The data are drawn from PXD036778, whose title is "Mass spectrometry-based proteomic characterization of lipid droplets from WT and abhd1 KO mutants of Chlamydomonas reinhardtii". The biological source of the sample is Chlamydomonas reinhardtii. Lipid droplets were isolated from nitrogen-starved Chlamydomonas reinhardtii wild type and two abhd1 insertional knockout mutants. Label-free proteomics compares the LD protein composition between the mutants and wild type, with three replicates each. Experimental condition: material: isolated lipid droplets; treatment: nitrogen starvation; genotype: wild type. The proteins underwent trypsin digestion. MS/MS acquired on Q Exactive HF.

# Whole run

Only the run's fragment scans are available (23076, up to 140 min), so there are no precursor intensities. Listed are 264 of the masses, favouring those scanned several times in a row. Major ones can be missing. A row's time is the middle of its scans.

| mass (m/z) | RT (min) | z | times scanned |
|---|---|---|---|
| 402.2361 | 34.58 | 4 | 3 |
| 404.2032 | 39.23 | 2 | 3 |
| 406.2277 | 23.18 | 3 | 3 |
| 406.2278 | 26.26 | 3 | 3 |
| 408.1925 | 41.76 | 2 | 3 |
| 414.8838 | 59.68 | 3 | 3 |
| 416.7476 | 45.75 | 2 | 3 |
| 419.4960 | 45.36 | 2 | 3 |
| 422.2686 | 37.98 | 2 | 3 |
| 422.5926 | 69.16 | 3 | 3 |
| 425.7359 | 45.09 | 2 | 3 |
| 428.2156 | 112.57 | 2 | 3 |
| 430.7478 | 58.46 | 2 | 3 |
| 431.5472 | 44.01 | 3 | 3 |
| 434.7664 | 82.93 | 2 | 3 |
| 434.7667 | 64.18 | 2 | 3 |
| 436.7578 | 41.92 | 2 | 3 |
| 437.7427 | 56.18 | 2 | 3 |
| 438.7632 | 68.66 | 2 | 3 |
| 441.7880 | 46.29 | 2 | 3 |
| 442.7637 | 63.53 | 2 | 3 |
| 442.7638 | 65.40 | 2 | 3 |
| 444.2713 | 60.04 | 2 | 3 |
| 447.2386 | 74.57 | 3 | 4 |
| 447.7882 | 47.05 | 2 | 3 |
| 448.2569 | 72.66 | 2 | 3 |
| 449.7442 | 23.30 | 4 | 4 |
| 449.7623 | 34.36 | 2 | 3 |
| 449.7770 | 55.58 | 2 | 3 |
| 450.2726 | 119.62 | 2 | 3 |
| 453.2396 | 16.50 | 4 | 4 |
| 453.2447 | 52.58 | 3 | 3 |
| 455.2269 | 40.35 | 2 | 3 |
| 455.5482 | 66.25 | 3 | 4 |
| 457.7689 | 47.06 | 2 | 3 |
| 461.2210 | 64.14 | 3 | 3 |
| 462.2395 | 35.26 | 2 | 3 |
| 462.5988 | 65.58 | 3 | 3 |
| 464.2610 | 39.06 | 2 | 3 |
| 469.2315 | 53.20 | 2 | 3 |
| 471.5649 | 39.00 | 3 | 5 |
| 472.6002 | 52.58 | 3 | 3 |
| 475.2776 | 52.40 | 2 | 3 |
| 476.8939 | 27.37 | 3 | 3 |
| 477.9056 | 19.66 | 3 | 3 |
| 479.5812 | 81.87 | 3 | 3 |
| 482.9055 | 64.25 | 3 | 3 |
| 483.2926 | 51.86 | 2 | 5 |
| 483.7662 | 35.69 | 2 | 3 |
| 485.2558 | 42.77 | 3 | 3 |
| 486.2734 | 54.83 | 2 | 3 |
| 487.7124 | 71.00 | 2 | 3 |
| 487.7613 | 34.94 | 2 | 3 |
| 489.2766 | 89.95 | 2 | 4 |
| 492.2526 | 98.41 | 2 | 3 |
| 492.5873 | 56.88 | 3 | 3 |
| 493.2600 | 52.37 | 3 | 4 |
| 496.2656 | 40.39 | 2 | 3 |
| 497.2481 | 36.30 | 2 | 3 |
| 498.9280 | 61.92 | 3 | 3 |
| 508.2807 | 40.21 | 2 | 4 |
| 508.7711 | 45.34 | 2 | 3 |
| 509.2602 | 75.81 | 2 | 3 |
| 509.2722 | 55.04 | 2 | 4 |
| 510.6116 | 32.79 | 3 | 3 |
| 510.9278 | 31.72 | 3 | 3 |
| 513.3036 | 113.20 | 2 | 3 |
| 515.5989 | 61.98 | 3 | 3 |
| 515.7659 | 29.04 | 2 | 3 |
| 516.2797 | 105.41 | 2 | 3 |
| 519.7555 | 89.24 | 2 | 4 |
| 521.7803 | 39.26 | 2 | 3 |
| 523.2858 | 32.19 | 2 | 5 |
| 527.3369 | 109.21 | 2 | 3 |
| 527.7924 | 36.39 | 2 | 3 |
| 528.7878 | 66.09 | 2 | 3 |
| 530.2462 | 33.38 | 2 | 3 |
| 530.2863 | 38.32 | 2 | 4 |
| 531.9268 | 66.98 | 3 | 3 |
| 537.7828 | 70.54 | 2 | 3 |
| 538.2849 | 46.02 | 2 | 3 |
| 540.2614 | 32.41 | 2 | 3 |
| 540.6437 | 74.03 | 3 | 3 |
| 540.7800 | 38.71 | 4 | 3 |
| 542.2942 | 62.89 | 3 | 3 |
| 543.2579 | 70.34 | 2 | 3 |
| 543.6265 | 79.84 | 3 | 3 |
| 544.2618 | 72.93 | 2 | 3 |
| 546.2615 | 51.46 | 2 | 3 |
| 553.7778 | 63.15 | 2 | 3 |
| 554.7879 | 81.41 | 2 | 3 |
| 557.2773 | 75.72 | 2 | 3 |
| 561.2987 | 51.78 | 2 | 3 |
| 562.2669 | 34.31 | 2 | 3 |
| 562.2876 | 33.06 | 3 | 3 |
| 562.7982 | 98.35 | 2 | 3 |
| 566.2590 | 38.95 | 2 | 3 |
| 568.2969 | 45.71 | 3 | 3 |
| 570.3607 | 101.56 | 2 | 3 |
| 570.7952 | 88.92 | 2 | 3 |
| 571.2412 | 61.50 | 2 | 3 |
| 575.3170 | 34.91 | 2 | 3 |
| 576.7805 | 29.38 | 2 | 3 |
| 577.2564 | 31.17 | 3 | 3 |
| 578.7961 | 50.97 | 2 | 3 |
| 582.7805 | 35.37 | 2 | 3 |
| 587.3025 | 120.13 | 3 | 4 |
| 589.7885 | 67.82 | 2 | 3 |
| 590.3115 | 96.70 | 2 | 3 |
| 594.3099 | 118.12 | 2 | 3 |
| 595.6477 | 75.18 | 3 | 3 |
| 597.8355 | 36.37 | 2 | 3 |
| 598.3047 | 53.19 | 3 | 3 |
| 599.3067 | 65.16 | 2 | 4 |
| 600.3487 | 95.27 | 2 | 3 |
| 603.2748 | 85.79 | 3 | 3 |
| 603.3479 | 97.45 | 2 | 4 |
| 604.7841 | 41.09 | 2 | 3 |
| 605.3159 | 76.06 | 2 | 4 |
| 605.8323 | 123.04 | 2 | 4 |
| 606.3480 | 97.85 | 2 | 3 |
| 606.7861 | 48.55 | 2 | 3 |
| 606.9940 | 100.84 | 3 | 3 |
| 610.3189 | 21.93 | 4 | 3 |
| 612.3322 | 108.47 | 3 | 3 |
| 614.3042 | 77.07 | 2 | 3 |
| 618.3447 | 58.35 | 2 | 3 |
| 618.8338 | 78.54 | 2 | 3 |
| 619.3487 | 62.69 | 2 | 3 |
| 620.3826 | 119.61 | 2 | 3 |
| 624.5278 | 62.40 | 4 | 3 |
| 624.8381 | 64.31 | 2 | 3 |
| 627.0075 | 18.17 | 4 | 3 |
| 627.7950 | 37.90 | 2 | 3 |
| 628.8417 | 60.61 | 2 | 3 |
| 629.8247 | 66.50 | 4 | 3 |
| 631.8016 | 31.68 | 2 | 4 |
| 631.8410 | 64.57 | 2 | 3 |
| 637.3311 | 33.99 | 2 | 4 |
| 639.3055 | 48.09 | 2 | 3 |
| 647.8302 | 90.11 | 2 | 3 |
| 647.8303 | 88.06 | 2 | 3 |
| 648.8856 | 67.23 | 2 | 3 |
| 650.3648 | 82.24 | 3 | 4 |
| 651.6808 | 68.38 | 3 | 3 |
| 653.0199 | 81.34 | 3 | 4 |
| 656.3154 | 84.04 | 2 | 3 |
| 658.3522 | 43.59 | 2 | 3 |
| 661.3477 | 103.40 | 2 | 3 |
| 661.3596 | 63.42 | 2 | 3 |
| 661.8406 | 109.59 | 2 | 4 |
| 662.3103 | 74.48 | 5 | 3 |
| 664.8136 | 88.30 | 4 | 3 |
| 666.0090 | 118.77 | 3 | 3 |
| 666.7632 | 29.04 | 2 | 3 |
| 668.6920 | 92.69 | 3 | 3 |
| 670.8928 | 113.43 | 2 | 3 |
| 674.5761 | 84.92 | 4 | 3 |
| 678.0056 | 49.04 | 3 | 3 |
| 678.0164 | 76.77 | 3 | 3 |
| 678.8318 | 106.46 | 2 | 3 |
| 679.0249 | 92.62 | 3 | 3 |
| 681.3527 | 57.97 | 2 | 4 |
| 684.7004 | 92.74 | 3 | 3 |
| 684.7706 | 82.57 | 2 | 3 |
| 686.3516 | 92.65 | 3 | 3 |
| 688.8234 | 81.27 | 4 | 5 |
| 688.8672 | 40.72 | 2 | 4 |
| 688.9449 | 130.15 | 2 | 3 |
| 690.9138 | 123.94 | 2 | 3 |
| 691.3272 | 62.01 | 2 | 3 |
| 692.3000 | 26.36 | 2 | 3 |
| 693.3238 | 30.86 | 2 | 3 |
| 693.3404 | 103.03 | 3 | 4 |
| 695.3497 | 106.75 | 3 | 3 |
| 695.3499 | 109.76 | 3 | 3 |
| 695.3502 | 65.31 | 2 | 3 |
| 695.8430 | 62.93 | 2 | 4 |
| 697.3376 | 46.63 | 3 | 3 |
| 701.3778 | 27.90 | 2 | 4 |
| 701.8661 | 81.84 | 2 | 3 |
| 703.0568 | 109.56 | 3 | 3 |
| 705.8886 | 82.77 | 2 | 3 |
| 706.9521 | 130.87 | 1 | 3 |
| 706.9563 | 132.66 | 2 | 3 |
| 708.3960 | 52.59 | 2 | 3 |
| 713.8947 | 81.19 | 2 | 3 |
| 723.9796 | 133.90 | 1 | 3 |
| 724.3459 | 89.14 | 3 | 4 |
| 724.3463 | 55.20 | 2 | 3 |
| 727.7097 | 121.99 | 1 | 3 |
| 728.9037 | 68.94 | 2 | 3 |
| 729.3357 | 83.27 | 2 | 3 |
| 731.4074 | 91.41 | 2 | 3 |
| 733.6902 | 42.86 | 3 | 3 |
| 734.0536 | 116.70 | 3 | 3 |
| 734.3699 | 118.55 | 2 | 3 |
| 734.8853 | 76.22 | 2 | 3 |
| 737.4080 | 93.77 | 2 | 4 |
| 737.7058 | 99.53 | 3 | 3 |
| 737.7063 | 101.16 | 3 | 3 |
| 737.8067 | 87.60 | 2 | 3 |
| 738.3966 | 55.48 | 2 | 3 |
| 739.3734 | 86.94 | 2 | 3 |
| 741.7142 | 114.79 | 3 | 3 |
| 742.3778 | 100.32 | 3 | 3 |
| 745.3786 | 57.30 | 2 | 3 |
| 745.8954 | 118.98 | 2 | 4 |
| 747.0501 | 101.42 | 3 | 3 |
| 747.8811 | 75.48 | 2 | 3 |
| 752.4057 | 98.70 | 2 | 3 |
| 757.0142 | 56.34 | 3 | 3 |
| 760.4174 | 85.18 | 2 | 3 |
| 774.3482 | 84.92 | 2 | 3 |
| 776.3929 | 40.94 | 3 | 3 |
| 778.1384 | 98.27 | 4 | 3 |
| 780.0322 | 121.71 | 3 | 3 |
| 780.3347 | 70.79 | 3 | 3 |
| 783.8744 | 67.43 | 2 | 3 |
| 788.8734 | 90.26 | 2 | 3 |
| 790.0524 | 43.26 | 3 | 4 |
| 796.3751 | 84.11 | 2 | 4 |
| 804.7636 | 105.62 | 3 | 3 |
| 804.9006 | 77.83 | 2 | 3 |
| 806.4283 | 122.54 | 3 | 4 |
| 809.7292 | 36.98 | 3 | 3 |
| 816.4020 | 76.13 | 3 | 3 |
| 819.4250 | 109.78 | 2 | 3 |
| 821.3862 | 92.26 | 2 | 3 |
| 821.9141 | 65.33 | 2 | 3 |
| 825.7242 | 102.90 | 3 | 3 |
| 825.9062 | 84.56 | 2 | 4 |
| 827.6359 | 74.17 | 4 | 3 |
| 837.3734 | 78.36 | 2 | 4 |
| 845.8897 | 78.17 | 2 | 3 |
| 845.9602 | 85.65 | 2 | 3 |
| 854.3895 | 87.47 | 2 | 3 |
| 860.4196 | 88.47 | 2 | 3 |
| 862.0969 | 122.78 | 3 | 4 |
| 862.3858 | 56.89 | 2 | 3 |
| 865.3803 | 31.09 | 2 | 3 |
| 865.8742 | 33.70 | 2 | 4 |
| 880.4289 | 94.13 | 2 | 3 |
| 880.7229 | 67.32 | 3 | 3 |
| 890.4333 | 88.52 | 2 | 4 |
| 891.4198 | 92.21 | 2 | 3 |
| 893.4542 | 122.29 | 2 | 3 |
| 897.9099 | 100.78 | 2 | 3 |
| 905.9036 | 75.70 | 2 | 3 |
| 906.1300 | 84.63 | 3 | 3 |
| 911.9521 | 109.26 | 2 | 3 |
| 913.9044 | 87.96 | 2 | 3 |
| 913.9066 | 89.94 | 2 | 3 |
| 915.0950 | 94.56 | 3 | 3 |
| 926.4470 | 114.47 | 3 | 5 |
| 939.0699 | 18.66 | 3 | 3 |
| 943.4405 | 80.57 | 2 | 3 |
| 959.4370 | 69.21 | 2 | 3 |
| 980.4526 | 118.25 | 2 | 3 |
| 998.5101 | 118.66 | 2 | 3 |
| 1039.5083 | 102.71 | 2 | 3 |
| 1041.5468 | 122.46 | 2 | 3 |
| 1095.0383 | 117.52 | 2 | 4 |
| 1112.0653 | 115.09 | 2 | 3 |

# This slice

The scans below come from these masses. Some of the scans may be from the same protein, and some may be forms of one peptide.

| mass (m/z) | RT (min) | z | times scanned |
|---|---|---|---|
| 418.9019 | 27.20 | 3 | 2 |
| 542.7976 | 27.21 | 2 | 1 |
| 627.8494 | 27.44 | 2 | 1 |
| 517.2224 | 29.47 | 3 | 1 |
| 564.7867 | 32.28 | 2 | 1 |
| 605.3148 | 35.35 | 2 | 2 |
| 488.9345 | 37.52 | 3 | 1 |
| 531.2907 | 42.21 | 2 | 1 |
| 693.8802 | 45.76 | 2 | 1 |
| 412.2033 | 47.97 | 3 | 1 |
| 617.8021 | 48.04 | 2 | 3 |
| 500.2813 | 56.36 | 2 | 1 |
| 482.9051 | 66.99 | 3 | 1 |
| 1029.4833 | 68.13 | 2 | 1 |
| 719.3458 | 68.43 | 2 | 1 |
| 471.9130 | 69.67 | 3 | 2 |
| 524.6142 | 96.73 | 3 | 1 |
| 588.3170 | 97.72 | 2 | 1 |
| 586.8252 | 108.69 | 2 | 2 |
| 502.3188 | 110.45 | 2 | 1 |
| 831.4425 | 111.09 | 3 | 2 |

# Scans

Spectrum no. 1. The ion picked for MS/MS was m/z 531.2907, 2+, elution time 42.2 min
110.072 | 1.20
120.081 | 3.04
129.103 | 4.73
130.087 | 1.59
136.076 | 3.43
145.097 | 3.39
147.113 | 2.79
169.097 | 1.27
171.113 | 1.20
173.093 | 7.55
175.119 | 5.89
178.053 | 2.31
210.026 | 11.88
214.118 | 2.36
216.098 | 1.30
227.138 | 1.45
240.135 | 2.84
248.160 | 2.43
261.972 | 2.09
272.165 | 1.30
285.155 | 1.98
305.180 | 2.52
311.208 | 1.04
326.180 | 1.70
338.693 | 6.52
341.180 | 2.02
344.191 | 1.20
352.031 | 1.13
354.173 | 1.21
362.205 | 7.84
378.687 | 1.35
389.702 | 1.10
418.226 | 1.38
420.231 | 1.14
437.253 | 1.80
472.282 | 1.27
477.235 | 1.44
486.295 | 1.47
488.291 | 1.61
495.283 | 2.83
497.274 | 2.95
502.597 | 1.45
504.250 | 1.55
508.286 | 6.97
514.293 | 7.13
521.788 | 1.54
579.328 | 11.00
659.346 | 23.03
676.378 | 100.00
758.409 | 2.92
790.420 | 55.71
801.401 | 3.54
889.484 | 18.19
Best hit: TAVNPAAVYR, 99%
Source protein: Uncharacterized protein (CHLRE_05g232752v5, A0A2K3DRW2)
Peak assignments: 136.076 is immonium Y | 145.097 is a2 | 169.097 is internal-PA | 171.113 is internal-AV | 173.093 is b2 | 175.119 is y1 | 214.118 is internal-VN | 240.135 is internal-PAA | 272.165 is b3 | 285.155 is internal-AVN | 338.693 is y6²⁺ | 420.231 is y3-NH3 | 437.253 is y3 | 508.286 is y4 | 579.328 is y5 | 659.346 is y6-NH3 | 676.378 is y6 | 790.420 is y7 | 889.484 is y8

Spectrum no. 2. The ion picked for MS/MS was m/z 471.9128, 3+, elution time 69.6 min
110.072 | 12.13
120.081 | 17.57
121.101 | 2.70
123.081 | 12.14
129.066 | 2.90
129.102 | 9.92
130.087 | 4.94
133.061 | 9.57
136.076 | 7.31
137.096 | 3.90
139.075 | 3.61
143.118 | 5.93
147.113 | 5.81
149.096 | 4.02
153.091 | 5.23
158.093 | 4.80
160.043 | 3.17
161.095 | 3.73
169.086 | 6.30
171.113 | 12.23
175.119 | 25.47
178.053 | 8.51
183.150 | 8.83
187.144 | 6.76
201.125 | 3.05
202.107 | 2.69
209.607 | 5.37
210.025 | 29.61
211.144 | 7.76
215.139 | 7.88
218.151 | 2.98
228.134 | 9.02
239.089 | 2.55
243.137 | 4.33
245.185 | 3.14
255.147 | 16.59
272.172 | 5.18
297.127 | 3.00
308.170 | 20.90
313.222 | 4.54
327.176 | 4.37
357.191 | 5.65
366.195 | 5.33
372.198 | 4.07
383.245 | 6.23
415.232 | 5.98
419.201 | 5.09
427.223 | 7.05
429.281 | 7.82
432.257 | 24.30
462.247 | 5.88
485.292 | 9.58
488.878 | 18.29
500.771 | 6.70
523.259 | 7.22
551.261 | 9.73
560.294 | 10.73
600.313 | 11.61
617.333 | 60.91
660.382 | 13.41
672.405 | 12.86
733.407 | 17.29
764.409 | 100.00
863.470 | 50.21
Best hit: DQGLHVFGQGSLR, 99%
Source protein: J domain-containing protein (CHLRE_04g213985v5, A0A2K3DT94)
Peak assignments: 110.072 is immonium H | 120.081 is immonium F | 143.118 is internal-GL-CO | 158.093 is y1-NH3 | 171.113 is internal-GL | 175.119 is y1 | 201.125 is internal-SL | 308.170 is internal-GLH | 415.232 is y4-NH3 | 419.201 is b8-NH3²⁺ | 432.257 is y4 | 500.771 is y9²⁺ | 551.261 is b5 | 600.313 is y6-NH3 | 617.333 is y6 | 764.409 is y7 | 863.470 is y8

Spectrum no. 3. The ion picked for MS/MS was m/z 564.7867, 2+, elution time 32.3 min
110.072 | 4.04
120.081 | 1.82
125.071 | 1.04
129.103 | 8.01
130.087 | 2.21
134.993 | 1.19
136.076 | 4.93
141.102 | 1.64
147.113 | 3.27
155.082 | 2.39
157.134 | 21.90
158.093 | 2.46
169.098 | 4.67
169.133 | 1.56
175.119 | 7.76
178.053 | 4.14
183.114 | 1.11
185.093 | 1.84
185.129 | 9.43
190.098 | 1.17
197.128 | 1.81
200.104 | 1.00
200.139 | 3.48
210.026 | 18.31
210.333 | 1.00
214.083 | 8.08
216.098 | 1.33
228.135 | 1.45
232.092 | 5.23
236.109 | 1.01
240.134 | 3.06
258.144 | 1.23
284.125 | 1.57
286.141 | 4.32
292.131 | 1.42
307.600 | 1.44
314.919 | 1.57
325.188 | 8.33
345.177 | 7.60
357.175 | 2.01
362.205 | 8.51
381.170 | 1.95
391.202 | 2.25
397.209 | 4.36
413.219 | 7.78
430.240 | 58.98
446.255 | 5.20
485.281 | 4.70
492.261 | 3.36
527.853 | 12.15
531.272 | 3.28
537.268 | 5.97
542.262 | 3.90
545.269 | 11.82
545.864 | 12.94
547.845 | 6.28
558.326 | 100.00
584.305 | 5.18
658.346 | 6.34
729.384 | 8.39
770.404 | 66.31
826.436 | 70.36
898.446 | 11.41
Best hit: SSGAPALDPASR, 99%
Source protein: Uncharacterized protein (CHLRE_01g001100v5, A0A2K3E4N7)
Peak assignments: 158.093 is y1-NH3 | 175.119 is y1 | 214.083 is b3-H2O | 216.098 is internal-SGA | 232.092 is b3 | 240.134 is internal-APA | 284.125 is internal-DPA | 397.209 is internal-PALD | 413.219 is y4-NH3 | 430.240 is y4 | 545.269 is y5 | 584.305 is b7 | 658.346 is y6 | 729.384 is y7 | 826.436 is y8

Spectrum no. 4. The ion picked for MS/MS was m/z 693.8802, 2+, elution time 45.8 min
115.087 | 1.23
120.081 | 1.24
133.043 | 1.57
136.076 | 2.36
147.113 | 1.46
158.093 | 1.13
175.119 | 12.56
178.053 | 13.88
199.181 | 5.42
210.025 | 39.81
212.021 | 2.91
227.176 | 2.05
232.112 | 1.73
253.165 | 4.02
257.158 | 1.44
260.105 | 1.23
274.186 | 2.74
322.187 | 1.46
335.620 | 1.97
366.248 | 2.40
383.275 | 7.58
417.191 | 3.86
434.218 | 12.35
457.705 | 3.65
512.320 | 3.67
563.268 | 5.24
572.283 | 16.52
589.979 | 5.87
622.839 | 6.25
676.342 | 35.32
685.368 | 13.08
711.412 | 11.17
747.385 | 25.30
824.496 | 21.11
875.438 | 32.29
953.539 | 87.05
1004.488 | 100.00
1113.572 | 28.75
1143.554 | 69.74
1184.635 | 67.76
Best hit: ILREQALEC(cam)VR, 99%
Source protein: Putative NADH:ubiquinone oxidoreductase 17.8 kDa subunit (CHLRE_12g555150v5, Q6V505)
Peak assignments: 133.043 is immonium C(cam) | 158.093 is y1-NH3 | 175.119 is y1 | 199.181 is a2 | 227.176 is b2 | 232.112 is internal-C(cam)V-CO | 257.158 is y2-NH3 | 260.105 is internal-C(cam)V | 274.186 is y2 | 366.248 is b3-NH3 | 383.275 is b3 | 417.191 is y3-NH3 | 434.218 is y3 | 512.320 is b4 | 563.268 is y4 | 572.283 is y9-NH3²⁺ | 676.342 is y5 | 685.368 is prec-NH3²⁺ | 711.412 is b6 | 747.385 is y6 | 824.496 is b7 | 875.438 is y7 | 953.539 is b8 | 1004.488 is y8 | 1113.572 is b9 | 1143.554 is y9-NH3

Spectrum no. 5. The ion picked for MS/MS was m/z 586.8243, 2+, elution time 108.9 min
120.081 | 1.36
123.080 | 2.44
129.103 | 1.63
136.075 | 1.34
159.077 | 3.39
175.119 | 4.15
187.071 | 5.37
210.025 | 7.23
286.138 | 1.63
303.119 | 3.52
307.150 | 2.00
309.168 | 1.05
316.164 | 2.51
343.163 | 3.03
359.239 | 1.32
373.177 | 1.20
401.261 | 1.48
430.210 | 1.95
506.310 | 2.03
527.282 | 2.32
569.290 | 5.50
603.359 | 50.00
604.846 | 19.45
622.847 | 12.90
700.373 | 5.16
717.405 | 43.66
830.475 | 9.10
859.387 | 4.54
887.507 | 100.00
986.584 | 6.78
Best hit: DAVGINPFAIR, 99%
Source protein: J domain-containing protein (CHLRE_04g213985v5, A0A2K3DT94)
Peak assignments: 120.081 is immonium F | 159.077 is a2 | 175.119 is y1 | 187.071 is b2 | 286.138 is b3 | 316.164 is internal-PFA | 343.163 is b4 | 359.239 is y3 | 430.210 is internal-NPFA | 506.310 is y4 | 603.359 is y5 | 700.373 is y6-NH3 | 717.405 is y6 | 830.475 is y7 | 887.507 is y8 | 986.584 is y9

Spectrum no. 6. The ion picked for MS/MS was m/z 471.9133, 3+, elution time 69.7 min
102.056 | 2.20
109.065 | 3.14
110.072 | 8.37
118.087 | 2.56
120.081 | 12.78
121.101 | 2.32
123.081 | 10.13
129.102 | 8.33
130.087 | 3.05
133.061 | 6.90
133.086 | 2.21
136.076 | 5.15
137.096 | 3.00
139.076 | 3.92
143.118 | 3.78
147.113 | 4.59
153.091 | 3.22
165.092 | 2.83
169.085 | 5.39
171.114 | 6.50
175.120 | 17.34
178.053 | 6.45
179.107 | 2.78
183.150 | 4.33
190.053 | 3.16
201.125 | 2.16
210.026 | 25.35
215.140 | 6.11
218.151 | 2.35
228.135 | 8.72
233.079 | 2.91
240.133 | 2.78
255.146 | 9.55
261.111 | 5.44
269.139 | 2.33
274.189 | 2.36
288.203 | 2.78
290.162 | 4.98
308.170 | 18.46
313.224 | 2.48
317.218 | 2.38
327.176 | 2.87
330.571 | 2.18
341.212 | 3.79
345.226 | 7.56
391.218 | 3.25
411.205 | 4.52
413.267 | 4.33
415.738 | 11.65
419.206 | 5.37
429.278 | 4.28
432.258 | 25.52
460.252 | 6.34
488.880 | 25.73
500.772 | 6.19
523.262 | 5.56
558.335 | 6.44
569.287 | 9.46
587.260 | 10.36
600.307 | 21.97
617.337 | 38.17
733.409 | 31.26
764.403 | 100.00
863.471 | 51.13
The same precursor as scan 2 and at about the same time. The peaks in common include that scan's y1, y4, y6, y7, y8 and y9²⁺.
Best hit: DQGLHVFGQGSLR, 99%
Source protein: J domain-containing protein (CHLRE_04g213985v5, A0A2K3DT94)
Peak assignments: 110.072 is immonium H | 120.081 is immonium F | 143.118 is internal-GL-CO | 171.114 is internal-GL | 175.120 is y1 | 201.125 is internal-SL | 288.203 is y2 | 308.170 is internal-GLH | 419.206 is b8-NH3²⁺ | 432.258 is y4 | 500.772 is y9²⁺ | 600.307 is y6-NH3 | 617.337 is y6 | 764.403 is y7 | 863.471 is y8

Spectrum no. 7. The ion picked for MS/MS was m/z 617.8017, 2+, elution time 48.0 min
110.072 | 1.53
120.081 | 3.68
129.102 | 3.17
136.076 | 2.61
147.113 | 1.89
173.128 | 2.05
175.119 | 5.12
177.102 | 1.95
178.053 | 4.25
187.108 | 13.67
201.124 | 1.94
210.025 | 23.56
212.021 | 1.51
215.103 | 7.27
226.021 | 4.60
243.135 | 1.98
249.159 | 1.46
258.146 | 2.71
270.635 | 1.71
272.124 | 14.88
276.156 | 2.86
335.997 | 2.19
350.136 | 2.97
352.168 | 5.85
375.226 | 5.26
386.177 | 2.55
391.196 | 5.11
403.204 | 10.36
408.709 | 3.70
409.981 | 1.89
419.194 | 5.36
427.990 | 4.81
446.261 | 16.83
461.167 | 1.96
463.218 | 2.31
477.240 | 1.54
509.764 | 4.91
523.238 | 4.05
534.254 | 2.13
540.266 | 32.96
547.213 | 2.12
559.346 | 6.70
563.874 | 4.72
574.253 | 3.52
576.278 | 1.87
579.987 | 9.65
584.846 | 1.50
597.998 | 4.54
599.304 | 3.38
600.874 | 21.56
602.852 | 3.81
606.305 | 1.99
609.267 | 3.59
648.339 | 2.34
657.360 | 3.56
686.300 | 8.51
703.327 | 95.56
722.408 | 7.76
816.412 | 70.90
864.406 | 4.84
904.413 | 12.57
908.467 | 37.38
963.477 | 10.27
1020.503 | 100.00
Best hit: DVGFIYHNNR, 99%
Source protein: Putative NADH:ubiquinone oxidoreductase 17.8 kDa subunit (CHLRE_12g555150v5, Q6V505)
Peak assignments: 110.072 is immonium H | 120.081 is immonium F | 136.076 is immonium Y | 175.119 is y1 | 187.108 is a2 | 215.103 is b2 | 272.124 is b3 | 352.168 is y5²⁺ | 386.177 is y3-NH3 | 391.196 is a4 | 403.204 is y3 | 408.709 is y6²⁺ | 419.194 is b4 | 523.238 is y4-NH3 | 540.266 is y4 | 686.300 is y5-NH3 | 703.327 is y5 | 816.412 is y6 | 963.477 is y7 | 1020.503 is y8

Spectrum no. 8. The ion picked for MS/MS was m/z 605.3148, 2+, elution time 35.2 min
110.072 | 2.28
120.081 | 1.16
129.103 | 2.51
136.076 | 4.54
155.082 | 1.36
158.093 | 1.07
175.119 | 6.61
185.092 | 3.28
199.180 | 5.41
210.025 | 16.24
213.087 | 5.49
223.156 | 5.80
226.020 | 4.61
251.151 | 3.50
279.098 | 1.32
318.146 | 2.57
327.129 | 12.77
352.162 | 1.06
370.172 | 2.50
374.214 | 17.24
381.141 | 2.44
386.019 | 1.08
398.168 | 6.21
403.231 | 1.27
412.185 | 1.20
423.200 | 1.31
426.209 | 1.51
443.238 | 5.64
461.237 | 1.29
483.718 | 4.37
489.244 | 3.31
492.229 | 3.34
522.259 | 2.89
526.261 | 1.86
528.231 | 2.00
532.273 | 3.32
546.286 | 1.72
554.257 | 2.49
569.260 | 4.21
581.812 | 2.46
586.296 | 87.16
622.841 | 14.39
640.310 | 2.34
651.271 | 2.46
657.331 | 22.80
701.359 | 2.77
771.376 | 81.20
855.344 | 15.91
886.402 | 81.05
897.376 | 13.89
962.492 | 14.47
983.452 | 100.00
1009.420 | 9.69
Best hit: LLPDNAPDAQR, 99%
Source protein: Peptidase M48 domain-containing protein (CHLRE_06g306650v5, A0A2K3DRD8)
Peak assignments: 158.093 is y1-NH3 | 175.119 is y1 | 185.092 is internal-PD-CO | 199.180 is a2 | 213.087 is internal-PD | 327.129 is internal-PDN | 374.214 is y3 | 398.168 is internal-PDNA | 412.185 is internal-PDAQ | 483.718 is y9-NH3²⁺ | 489.244 is y4 | 492.229 is y9²⁺ | 586.296 is y5 | 640.310 is y6-NH3 | 657.331 is y6 | 771.376 is y7 | 886.402 is y8 | 983.452 is y9

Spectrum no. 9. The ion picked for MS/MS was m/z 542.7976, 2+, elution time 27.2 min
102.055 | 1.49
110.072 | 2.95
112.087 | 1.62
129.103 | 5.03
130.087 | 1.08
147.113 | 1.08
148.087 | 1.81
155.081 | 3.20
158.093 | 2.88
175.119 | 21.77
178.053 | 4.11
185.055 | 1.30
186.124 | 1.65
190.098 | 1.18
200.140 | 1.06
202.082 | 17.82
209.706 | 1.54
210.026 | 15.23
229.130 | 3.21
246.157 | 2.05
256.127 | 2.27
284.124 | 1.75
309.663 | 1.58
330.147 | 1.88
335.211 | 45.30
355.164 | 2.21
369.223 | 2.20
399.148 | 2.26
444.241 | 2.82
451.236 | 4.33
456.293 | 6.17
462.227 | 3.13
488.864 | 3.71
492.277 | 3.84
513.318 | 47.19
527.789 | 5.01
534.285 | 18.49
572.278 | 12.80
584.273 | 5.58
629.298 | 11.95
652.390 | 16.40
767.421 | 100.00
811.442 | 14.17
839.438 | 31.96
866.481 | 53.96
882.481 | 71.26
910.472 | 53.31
Best hit: SNVDRGPLAR, 99%
Source protein: Putative NADH:ubiquinone oxidoreductase 17.8 kDa subunit (CHLRE_12g555150v5, Q6V505)
Peak assignments: 112.087 is immonium R-NH3 | 155.081 is internal-GP | 158.093 is y1-NH3 | 175.119 is y1 | 185.055 is b2-NH3 | 202.082 is b2 | 229.130 is y2-NH3 | 246.157 is y2 | 284.124 is b3-NH3 | 335.211 is y6²⁺ | 355.164 is b7-NH3²⁺ | 399.148 is b4-NH3 | 456.293 is y4 | 513.318 is y5 | 534.285 is prec-NH3²⁺ | 572.278 is b5 | 629.298 is b6 | 652.390 is y6-NH3 | 767.421 is y7-NH3 | 811.442 is a8 | 839.438 is b8 | 866.481 is y8-NH3 | 882.481 is a9 | 910.472 is b9

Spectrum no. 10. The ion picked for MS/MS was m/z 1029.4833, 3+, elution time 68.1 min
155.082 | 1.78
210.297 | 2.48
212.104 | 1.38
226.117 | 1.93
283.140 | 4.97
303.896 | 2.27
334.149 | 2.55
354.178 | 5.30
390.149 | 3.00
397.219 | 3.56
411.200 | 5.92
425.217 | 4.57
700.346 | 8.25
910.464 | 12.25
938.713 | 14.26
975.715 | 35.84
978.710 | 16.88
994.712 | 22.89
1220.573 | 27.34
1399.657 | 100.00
Best hit: no peptide assigned

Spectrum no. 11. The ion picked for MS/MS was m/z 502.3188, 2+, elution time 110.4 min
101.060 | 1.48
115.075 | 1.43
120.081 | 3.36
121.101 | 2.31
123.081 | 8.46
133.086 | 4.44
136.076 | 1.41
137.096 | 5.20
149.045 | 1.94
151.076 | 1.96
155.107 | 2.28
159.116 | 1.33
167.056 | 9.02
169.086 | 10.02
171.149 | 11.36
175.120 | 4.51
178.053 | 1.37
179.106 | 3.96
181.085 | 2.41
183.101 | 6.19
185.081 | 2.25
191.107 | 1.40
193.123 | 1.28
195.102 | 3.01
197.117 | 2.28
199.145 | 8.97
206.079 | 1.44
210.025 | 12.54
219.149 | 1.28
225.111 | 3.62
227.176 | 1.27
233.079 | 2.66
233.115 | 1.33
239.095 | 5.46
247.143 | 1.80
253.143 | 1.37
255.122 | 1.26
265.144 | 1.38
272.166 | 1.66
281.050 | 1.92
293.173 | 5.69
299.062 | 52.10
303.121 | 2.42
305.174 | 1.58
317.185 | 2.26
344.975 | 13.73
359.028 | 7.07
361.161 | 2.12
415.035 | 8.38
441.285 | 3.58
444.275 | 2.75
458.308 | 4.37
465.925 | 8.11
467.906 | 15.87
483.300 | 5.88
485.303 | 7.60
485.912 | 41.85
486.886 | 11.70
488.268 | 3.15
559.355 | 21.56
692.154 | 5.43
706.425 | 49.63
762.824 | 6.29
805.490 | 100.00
Best hit: VVVFTGLLR, 99%
Source protein: Peptidase M48 domain-containing protein (CHLRE_06g306650v5, A0A2K3DRD8)
Peak assignments: 120.081 is immonium F | 171.149 is a2 | 175.120 is y1 | 199.145 is b2 | 441.285 is y4-NH3 | 444.275 is y8-NH3²⁺ | 458.308 is y4 | 559.355 is y5 | 706.425 is y6 | 805.490 is y7

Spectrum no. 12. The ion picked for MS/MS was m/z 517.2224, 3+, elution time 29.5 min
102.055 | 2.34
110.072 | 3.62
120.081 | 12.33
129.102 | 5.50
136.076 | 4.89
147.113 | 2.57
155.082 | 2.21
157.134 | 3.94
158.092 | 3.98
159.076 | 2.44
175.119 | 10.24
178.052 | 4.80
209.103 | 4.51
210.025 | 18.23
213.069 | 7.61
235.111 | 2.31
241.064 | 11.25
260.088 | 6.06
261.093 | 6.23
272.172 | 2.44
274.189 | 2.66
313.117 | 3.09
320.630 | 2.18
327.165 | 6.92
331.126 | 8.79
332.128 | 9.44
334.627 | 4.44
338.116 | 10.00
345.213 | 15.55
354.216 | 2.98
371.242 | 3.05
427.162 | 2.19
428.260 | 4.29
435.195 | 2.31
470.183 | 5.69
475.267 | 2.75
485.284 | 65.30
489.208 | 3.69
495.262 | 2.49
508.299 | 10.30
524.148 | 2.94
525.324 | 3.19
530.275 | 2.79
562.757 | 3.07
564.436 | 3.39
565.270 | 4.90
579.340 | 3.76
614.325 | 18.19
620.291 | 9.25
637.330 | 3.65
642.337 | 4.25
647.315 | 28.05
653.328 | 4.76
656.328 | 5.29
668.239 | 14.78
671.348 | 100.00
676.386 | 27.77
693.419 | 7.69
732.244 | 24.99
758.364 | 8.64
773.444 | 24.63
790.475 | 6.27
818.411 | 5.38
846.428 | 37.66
Best hit: AHGM(ox)GM(ox)DFGEGGPVR, 99%
Source protein: J domain-containing protein (CHLRE_04g213985v5, A0A2K3DT94)
Peak assignments: 102.055 is immonium E | 110.072 is immonium H | 120.081 is immonium F | 155.082 is internal-GP | 158.092 is y1-NH3 | 175.119 is y1 | 209.103 is b2 | 274.189 is y2 | 354.216 is y3-NH3 | 371.242 is y3 | 428.260 is y4 | 470.183 is b5 | 485.284 is y5 | 614.325 is y6 | 671.348 is y7 | 732.244 is b7 | 818.411 is y8

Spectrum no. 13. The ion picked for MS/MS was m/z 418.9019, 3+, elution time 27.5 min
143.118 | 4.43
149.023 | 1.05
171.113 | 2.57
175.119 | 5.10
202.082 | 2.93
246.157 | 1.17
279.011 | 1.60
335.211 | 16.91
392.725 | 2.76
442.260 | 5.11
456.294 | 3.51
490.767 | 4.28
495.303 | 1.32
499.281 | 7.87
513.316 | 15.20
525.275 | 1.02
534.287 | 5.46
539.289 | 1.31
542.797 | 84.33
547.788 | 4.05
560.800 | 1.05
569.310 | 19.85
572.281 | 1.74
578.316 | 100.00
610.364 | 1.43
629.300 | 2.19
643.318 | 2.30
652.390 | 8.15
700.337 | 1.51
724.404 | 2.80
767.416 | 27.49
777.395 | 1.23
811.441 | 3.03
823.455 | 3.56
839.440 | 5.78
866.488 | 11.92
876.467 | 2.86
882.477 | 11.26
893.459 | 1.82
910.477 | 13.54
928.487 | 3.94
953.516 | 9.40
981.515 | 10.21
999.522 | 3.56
Relative to scan 9, this peptide measures about 170.10 Da heavier. Shared peaks include that scan's y1, y2, y4, y5 and y6²⁺.
Best hit: VASNVDRGPLAR, 99%
Source protein: Putative NADH:ubiquinone oxidoreductase 17.8 kDa subunit (CHLRE_12g555150v5, Q6V505)
Peak assignments: 143.118 is a2 | 171.113 is b2 | 175.119 is y1 | 202.082 is internal-SN | 246.157 is y2 | 335.211 is y6²⁺ | 392.725 is y7²⁺ | 442.260 is y8²⁺ | 456.294 is y4 | 490.767 is y9-NH3²⁺ | 499.281 is y9²⁺ | 513.316 is y5 | 534.287 is y10-NH3²⁺ | 542.797 is y10²⁺ | 569.310 is y11-H2O²⁺ | 578.316 is y11²⁺ | 652.390 is y6-NH3 | 767.416 is y7-NH3 | 866.488 is y8-NH3

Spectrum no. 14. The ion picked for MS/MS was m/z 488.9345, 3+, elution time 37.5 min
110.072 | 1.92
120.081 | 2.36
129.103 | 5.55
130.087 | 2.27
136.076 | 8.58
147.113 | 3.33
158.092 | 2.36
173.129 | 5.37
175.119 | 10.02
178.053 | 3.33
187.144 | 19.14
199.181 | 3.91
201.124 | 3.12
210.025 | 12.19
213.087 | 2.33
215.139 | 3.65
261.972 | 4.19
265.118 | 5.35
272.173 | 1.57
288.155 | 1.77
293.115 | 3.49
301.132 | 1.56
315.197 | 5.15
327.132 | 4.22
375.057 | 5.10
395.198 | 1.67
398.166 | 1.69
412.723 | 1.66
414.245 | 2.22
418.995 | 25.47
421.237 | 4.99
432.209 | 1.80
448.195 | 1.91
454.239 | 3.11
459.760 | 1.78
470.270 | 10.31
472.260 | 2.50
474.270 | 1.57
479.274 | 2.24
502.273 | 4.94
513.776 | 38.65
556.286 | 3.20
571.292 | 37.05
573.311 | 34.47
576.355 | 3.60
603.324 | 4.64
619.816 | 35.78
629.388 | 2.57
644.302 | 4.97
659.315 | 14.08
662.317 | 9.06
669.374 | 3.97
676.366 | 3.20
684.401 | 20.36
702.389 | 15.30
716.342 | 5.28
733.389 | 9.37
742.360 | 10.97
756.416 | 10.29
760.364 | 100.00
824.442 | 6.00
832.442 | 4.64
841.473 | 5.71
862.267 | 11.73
Compared with scan 8, this peptide measures about 255.17 Da heavier. The peaks in common include scan 8's y1. Shifted by that mass, divided by the ion's charge: that scan's y3 to 629.388 (y5 here), y5 to 841.473 (y7 here), y9²⁺ to 619.816 (y11²⁺ here).
Best hit: LLPDNAPDAQRVR, 99%
Source protein: Peptidase M48 domain-containing protein (CHLRE_06g306650v5, A0A2K3DRD8)
Peak assignments: 158.092 is y1-NH3 | 175.119 is y1 | 199.181 is a2 | 315.197 is y5²⁺ | 327.132 is internal-PDN | 398.166 is internal-PDNA | 412.723 is y7-NH3²⁺ | 421.237 is y7²⁺ | 513.776 is y9²⁺ | 571.292 is y10²⁺ | 619.816 is y11²⁺ | 629.388 is y5 | 676.366 is y12²⁺ | 824.442 is y7-NH3 | 841.473 is y7

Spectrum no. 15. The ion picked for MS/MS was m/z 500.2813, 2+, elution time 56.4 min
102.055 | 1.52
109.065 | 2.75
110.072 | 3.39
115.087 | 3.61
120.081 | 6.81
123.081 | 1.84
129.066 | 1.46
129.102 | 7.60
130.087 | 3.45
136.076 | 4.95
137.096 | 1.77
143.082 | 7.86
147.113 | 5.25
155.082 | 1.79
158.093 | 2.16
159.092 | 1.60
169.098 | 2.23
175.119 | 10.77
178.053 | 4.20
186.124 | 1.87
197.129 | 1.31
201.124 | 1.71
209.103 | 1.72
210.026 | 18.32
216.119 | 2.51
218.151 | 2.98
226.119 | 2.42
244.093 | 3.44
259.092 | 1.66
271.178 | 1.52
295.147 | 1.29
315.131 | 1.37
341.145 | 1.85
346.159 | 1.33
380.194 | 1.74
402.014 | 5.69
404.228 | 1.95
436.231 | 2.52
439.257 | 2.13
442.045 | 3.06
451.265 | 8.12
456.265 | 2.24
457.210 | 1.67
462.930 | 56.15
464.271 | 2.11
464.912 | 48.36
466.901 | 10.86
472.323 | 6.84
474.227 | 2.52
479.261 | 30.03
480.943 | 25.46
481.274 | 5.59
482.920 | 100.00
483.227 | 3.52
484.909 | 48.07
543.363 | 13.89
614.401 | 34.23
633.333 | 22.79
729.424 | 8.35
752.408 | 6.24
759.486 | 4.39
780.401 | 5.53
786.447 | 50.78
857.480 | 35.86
Best hit: AAAGDAAALLR, 99%
Source protein: Uncharacterized protein (CHLRE_05g232752v5, A0A2K3DRW2)
Peak assignments: 115.087 is a2 | 143.082 is b2 | 158.093 is y1-NH3 | 175.119 is y1 | 186.124 is a3 | 244.093 is internal-AGD | 271.178 is y2-NH3 | 315.131 is internal-AAGD | 457.210 is b6 | 472.323 is y4 | 543.363 is y5 | 614.401 is y6 | 729.424 is y7 | 786.447 is y8 | 857.480 is y9

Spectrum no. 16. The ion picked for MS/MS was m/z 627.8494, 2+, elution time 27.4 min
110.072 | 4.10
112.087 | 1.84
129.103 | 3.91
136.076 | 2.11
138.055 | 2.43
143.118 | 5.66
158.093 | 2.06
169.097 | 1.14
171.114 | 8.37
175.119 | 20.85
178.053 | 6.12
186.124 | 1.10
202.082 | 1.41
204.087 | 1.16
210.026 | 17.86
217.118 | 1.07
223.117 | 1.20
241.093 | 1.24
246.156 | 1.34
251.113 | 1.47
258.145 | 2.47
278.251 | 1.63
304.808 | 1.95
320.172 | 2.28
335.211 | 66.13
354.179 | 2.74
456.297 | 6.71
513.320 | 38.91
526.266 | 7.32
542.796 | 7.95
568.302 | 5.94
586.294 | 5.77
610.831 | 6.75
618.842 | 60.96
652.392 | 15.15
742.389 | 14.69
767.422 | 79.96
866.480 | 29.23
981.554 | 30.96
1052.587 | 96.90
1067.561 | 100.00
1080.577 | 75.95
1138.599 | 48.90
The same neutral mass as scan 13, at another charge and at about the same time. Shared peaks include scan 13's b2, y1, y2, y4, y5, y6²⁺ and y10²⁺.
Best hit: VASNVDRGPLAR, 99%
Source protein: Putative NADH:ubiquinone oxidoreductase 17.8 kDa subunit (CHLRE_12g555150v5, Q6V505)
Peak assignments: 112.087 is immonium R-NH3 | 143.118 is a2 | 158.093 is y1-NH3 | 171.114 is b2 | 175.119 is y1 | 202.082 is internal-SN | 246.156 is y2 | 258.145 is b3 | 335.211 is y6²⁺ | 354.179 is b4-H2O | 456.297 is y4 | 513.320 is y5 | 542.796 is y10²⁺ | 586.294 is b6 | 618.842 is prec-H2O²⁺ | 652.392 is y6-NH3 | 742.389 is b7 | 767.422 is y7-NH3 | 866.480 is y8-NH3 | 1052.587 is a11 | 1067.561 is y10-NH3 | 1080.577 is b11 | 1138.599 is y11-NH3

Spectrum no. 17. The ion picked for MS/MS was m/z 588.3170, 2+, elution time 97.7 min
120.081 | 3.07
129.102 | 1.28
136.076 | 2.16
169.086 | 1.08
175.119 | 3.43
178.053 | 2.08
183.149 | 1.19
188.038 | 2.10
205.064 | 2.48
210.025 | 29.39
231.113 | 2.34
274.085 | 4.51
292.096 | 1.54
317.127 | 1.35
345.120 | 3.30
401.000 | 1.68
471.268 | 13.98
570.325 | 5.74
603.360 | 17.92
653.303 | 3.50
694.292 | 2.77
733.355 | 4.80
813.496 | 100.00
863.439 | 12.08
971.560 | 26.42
Best hit: GM(ox)SAPIPAFLR, 99%
Source protein: Peptidase M48 domain-containing protein (CHLRE_06g306650v5, A0A2K3DRD8)
Peak assignments: 120.081 is immonium F | 175.119 is y1 | 205.064 is b2 | 274.085 is b3-H2O | 292.096 is b3 | 345.120 is b4-H2O | 603.360 is y5 | 813.496 is y7 | 971.560 is y9

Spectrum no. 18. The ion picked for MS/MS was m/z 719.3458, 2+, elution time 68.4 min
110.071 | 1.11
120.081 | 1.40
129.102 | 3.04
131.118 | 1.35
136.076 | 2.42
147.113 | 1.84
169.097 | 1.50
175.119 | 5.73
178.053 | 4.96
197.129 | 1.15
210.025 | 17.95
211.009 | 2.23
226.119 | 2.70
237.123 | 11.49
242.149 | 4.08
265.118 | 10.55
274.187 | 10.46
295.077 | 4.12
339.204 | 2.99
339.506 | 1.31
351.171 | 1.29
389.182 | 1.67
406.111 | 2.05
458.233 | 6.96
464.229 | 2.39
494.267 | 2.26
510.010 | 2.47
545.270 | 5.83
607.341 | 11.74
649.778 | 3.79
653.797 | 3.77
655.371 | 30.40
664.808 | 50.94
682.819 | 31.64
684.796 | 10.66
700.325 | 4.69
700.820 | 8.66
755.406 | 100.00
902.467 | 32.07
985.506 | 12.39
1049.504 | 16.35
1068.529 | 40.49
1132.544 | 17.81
Best hit: IQM(ox)M(ox)FPLSGPER, 99%
Source protein: Uncharacterized protein (CHLRE_05g232752v5, A0A2K3DRW2)
Peak assignments: 120.081 is immonium F | 175.119 is y1 | 242.149 is b2 | 389.182 is b3 | 458.233 is y4 | 545.270 is y5 | 653.797 is y11-H2O²⁺ | 755.406 is y7 | 902.467 is y8 | 985.506 is y9-CH4SO | 1049.504 is y9 | 1132.544 is y10-CH4SO

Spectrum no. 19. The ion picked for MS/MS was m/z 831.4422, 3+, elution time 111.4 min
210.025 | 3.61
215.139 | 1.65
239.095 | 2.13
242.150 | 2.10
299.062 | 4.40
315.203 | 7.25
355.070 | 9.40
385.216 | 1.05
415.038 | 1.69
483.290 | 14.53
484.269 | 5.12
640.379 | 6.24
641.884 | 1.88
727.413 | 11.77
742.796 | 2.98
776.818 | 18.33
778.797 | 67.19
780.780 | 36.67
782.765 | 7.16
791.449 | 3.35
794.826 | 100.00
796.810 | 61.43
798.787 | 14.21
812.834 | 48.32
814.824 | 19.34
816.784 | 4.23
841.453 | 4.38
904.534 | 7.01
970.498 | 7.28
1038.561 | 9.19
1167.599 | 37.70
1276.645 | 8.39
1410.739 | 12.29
Best hit: LRELQQQAAELEIENPFPAPAK, 90%
Source protein: Putative NADH:ubiquinone oxidoreductase 17.8 kDa subunit (CHLRE_12g555150v5, Q6V505)
Peak assignments: 242.150 is y5²⁺ | 315.203 is y3 | 483.290 is y5 | 484.269 is b8²⁺ | 640.379 is b5 | 727.413 is y7 | 841.453 is y8 | 970.498 is y9 | 1038.561 is b9 | 1167.599 is b10

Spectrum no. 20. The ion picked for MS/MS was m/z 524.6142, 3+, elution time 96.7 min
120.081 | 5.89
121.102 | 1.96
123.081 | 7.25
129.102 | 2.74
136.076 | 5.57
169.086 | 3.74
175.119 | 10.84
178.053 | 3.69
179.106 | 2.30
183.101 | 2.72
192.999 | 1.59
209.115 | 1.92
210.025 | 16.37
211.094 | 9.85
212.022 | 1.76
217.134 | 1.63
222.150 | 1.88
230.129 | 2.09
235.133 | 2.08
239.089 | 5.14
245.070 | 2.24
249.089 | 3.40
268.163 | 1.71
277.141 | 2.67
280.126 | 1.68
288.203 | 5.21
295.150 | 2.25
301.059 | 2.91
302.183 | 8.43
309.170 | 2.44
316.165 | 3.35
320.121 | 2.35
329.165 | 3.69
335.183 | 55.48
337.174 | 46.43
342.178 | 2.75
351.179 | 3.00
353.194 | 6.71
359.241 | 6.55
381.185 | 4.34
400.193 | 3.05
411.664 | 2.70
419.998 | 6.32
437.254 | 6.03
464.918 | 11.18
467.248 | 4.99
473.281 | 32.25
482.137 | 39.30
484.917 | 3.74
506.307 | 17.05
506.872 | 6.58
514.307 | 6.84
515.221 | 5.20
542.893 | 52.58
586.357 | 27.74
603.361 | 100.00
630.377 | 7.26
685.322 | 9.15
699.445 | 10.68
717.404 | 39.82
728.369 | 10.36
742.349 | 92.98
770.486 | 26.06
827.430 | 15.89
Relative to scan 5, the neutral mass is about 399.19 Da heavier. Recurring here: scan 5's y1, y3, y4, y5 and y6. Shifted by that mass: scan 5's b3 to 685.322 (b7 here), b4 to 742.349 (b8 here).
Best hit: AN(deam)GRDAVGINPFAIR, 95%
Source protein: J domain-containing protein (CHLRE_04g213985v5, A0A2K3DT94)
Peak assignments: 120.081 is immonium F | 175.119 is y1 | 288.203 is y2 | 302.183 is y5²⁺ | 316.165 is internal-PFA | 359.241 is y3 | 400.193 is b4 | 506.307 is y4 | 515.221 is b5 | 603.361 is y5 | 685.322 is b7 | 717.404 is y6 | 742.349 is b8

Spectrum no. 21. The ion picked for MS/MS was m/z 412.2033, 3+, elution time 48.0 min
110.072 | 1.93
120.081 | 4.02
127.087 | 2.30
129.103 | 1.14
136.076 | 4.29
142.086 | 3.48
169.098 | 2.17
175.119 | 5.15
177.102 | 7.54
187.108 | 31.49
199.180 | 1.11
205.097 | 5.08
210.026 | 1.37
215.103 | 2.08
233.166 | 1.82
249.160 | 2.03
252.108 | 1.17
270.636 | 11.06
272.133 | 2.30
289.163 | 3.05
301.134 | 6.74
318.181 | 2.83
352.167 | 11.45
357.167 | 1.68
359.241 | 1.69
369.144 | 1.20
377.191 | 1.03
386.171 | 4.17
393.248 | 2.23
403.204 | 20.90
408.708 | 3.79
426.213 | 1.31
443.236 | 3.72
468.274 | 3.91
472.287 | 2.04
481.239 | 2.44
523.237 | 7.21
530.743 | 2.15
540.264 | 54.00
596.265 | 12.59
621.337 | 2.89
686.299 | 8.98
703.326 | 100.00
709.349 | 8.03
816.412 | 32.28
The same neutral mass as scan 7, at another charge and at about the same time. The peaks in common include that scan's b2, y1, y3, y4, y5, y5²⁺, y6 and y6²⁺.
Best hit: DVGFIYHNNR, 99%
Source protein: Putative NADH:ubiquinone oxidoreductase 17.8 kDa subunit (CHLRE_12g555150v5, Q6V505)
Peak assignments: 110.072 is immonium H | 120.081 is immonium F | 136.076 is immonium Y | 175.119 is y1 | 177.102 is internal-GF-CO | 187.108 is a2 | 205.097 is internal-GF | 215.103 is b2 | 252.108 is internal-HN | 270.636 is y4²⁺ | 272.133 is y2-NH3 | 289.163 is y2 | 318.181 is internal-GFI | 352.167 is y5²⁺ | 403.204 is y3 | 408.708 is y6²⁺ | 523.237 is y4-NH3 | 530.743 is b9²⁺ | 540.264 is y4 | 686.299 is y5-NH3 | 703.326 is y5 | 816.412 is y6

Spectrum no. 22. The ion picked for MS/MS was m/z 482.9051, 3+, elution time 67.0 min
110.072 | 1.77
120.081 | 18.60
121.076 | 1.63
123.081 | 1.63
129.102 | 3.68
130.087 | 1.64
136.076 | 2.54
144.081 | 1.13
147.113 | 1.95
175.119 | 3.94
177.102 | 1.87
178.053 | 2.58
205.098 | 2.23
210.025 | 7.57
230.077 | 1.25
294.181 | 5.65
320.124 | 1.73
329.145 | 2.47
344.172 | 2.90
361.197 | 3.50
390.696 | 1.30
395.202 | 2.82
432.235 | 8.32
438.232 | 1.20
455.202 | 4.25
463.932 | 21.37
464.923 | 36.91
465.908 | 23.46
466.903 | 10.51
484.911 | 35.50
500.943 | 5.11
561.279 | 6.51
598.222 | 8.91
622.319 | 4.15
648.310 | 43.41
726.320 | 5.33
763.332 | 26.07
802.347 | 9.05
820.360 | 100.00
Best hit: (pyro)-QSFHDKVNDVFK, 90%
Source protein: Putative NADH:ubiquinone oxidoreductase 17.8 kDa subunit (CHLRE_12g555150v5, Q6V505)
Peak assignments: 110.072 is immonium H | 120.081 is immonium F | 129.102 is y1-H2O | 130.087 is y1-NH3 | 147.113 is y1 | 294.181 is y2 | 361.197 is y6²⁺ | 598.222 is b5 | 622.319 is y5 | 726.320 is b6

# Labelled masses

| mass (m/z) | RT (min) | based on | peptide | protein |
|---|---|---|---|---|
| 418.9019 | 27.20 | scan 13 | VASNVDRGPLAR | Putative NADH:ubiquinone oxidoreductase 17.8 kDa subunit (Q6V505) |
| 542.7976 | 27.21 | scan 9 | SNVDRGPLAR | Putative NADH:ubiquinone oxidoreductase 17.8 kDa subunit (Q6V505) |
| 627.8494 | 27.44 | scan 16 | VASNVDRGPLAR | Putative NADH:ubiquinone oxidoreductase 17.8 kDa subunit (Q6V505) |
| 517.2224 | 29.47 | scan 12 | AHGM(ox)GM(ox)DFGEGGPVR | J domain-containing protein (A0A2K3DT94) |
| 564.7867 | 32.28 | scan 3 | SSGAPALDPASR | Uncharacterized protein (A0A2K3E4N7) |
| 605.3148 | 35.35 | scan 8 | LLPDNAPDAQR | Peptidase M48 domain-containing protein (A0A2K3DRD8) |
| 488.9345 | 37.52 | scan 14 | LLPDNAPDAQRVR | Peptidase M48 domain-containing protein (A0A2K3DRD8) |
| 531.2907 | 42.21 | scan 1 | TAVNPAAVYR | Uncharacterized protein (A0A2K3DRW2) |
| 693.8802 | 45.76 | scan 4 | ILREQALEC(cam)VR | Putative NADH:ubiquinone oxidoreductase 17.8 kDa subunit (Q6V505) |
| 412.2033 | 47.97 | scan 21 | DVGFIYHNNR | Putative NADH:ubiquinone oxidoreductase 17.8 kDa subunit (Q6V505) |
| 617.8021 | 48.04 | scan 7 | DVGFIYHNNR | Putative NADH:ubiquinone oxidoreductase 17.8 kDa subunit (Q6V505) |
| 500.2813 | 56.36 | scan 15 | AAAGDAAALLR | Uncharacterized protein (A0A2K3DRW2) |
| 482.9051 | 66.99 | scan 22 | (pyro)-QSFHDKVNDVFK | Putative NADH:ubiquinone oxidoreductase 17.8 kDa subunit (Q6V505) |
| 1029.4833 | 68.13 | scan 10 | no label | - |
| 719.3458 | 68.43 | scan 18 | IQM(ox)M(ox)FPLSGPER | Uncharacterized protein (A0A2K3DRW2) |
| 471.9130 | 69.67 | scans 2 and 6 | DQGLHVFGQGSLR | J domain-containing protein (A0A2K3DT94) |
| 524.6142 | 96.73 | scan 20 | AN(deam)GRDAVGINPFAIR | J domain-containing protein (A0A2K3DT94) |
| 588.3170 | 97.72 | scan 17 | GM(ox)SAPIPAFLR | Peptidase M48 domain-containing protein (A0A2K3DRD8) |
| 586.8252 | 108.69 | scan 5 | DAVGINPFAIR | J domain-containing protein (A0A2K3DT94) |
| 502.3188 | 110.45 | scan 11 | VVVFTGLLR | Peptidase M48 domain-containing protein (A0A2K3DRD8) |
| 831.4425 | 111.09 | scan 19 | LRELQQQAAELEIENPFPAPAK | Putative NADH:ubiquinone oxidoreductase 17.8 kDa subunit (Q6V505) |

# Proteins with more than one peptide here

- Scans 1, 15 and 18: 3 peptides of Uncharacterized protein (CHLRE_05g232752v5, A0A2K3DRW2). These scans cover residues 292-301, 351-362 and 510-520 of its 610 residues.
- Scans 2, 5, 6, 12 and 20: 4 peptides of J domain-containing protein (CHLRE_04g213985v5, A0A2K3DT94). These scans cover residues 89-103 and 162-189 of its 227 residues.
- Scans 4, 7, 9, 13, 16, 19, 21 and 22: 6 peptides of Putative NADH:ubiquinone oxidoreductase 17.8 kDa subunit (CHLRE_12g555150v5, Q6V505). These scans cover residues 9-20, 71-81, 104-115 and 118-149 of its 155 residues.
- Scans 8, 11, 14 and 17: 4 peptides of Peptidase M48 domain-containing protein (CHLRE_06g306650v5, A0A2K3DRD8). These scans cover residues 268-280, 327-335 and 442-452 of its 526 residues.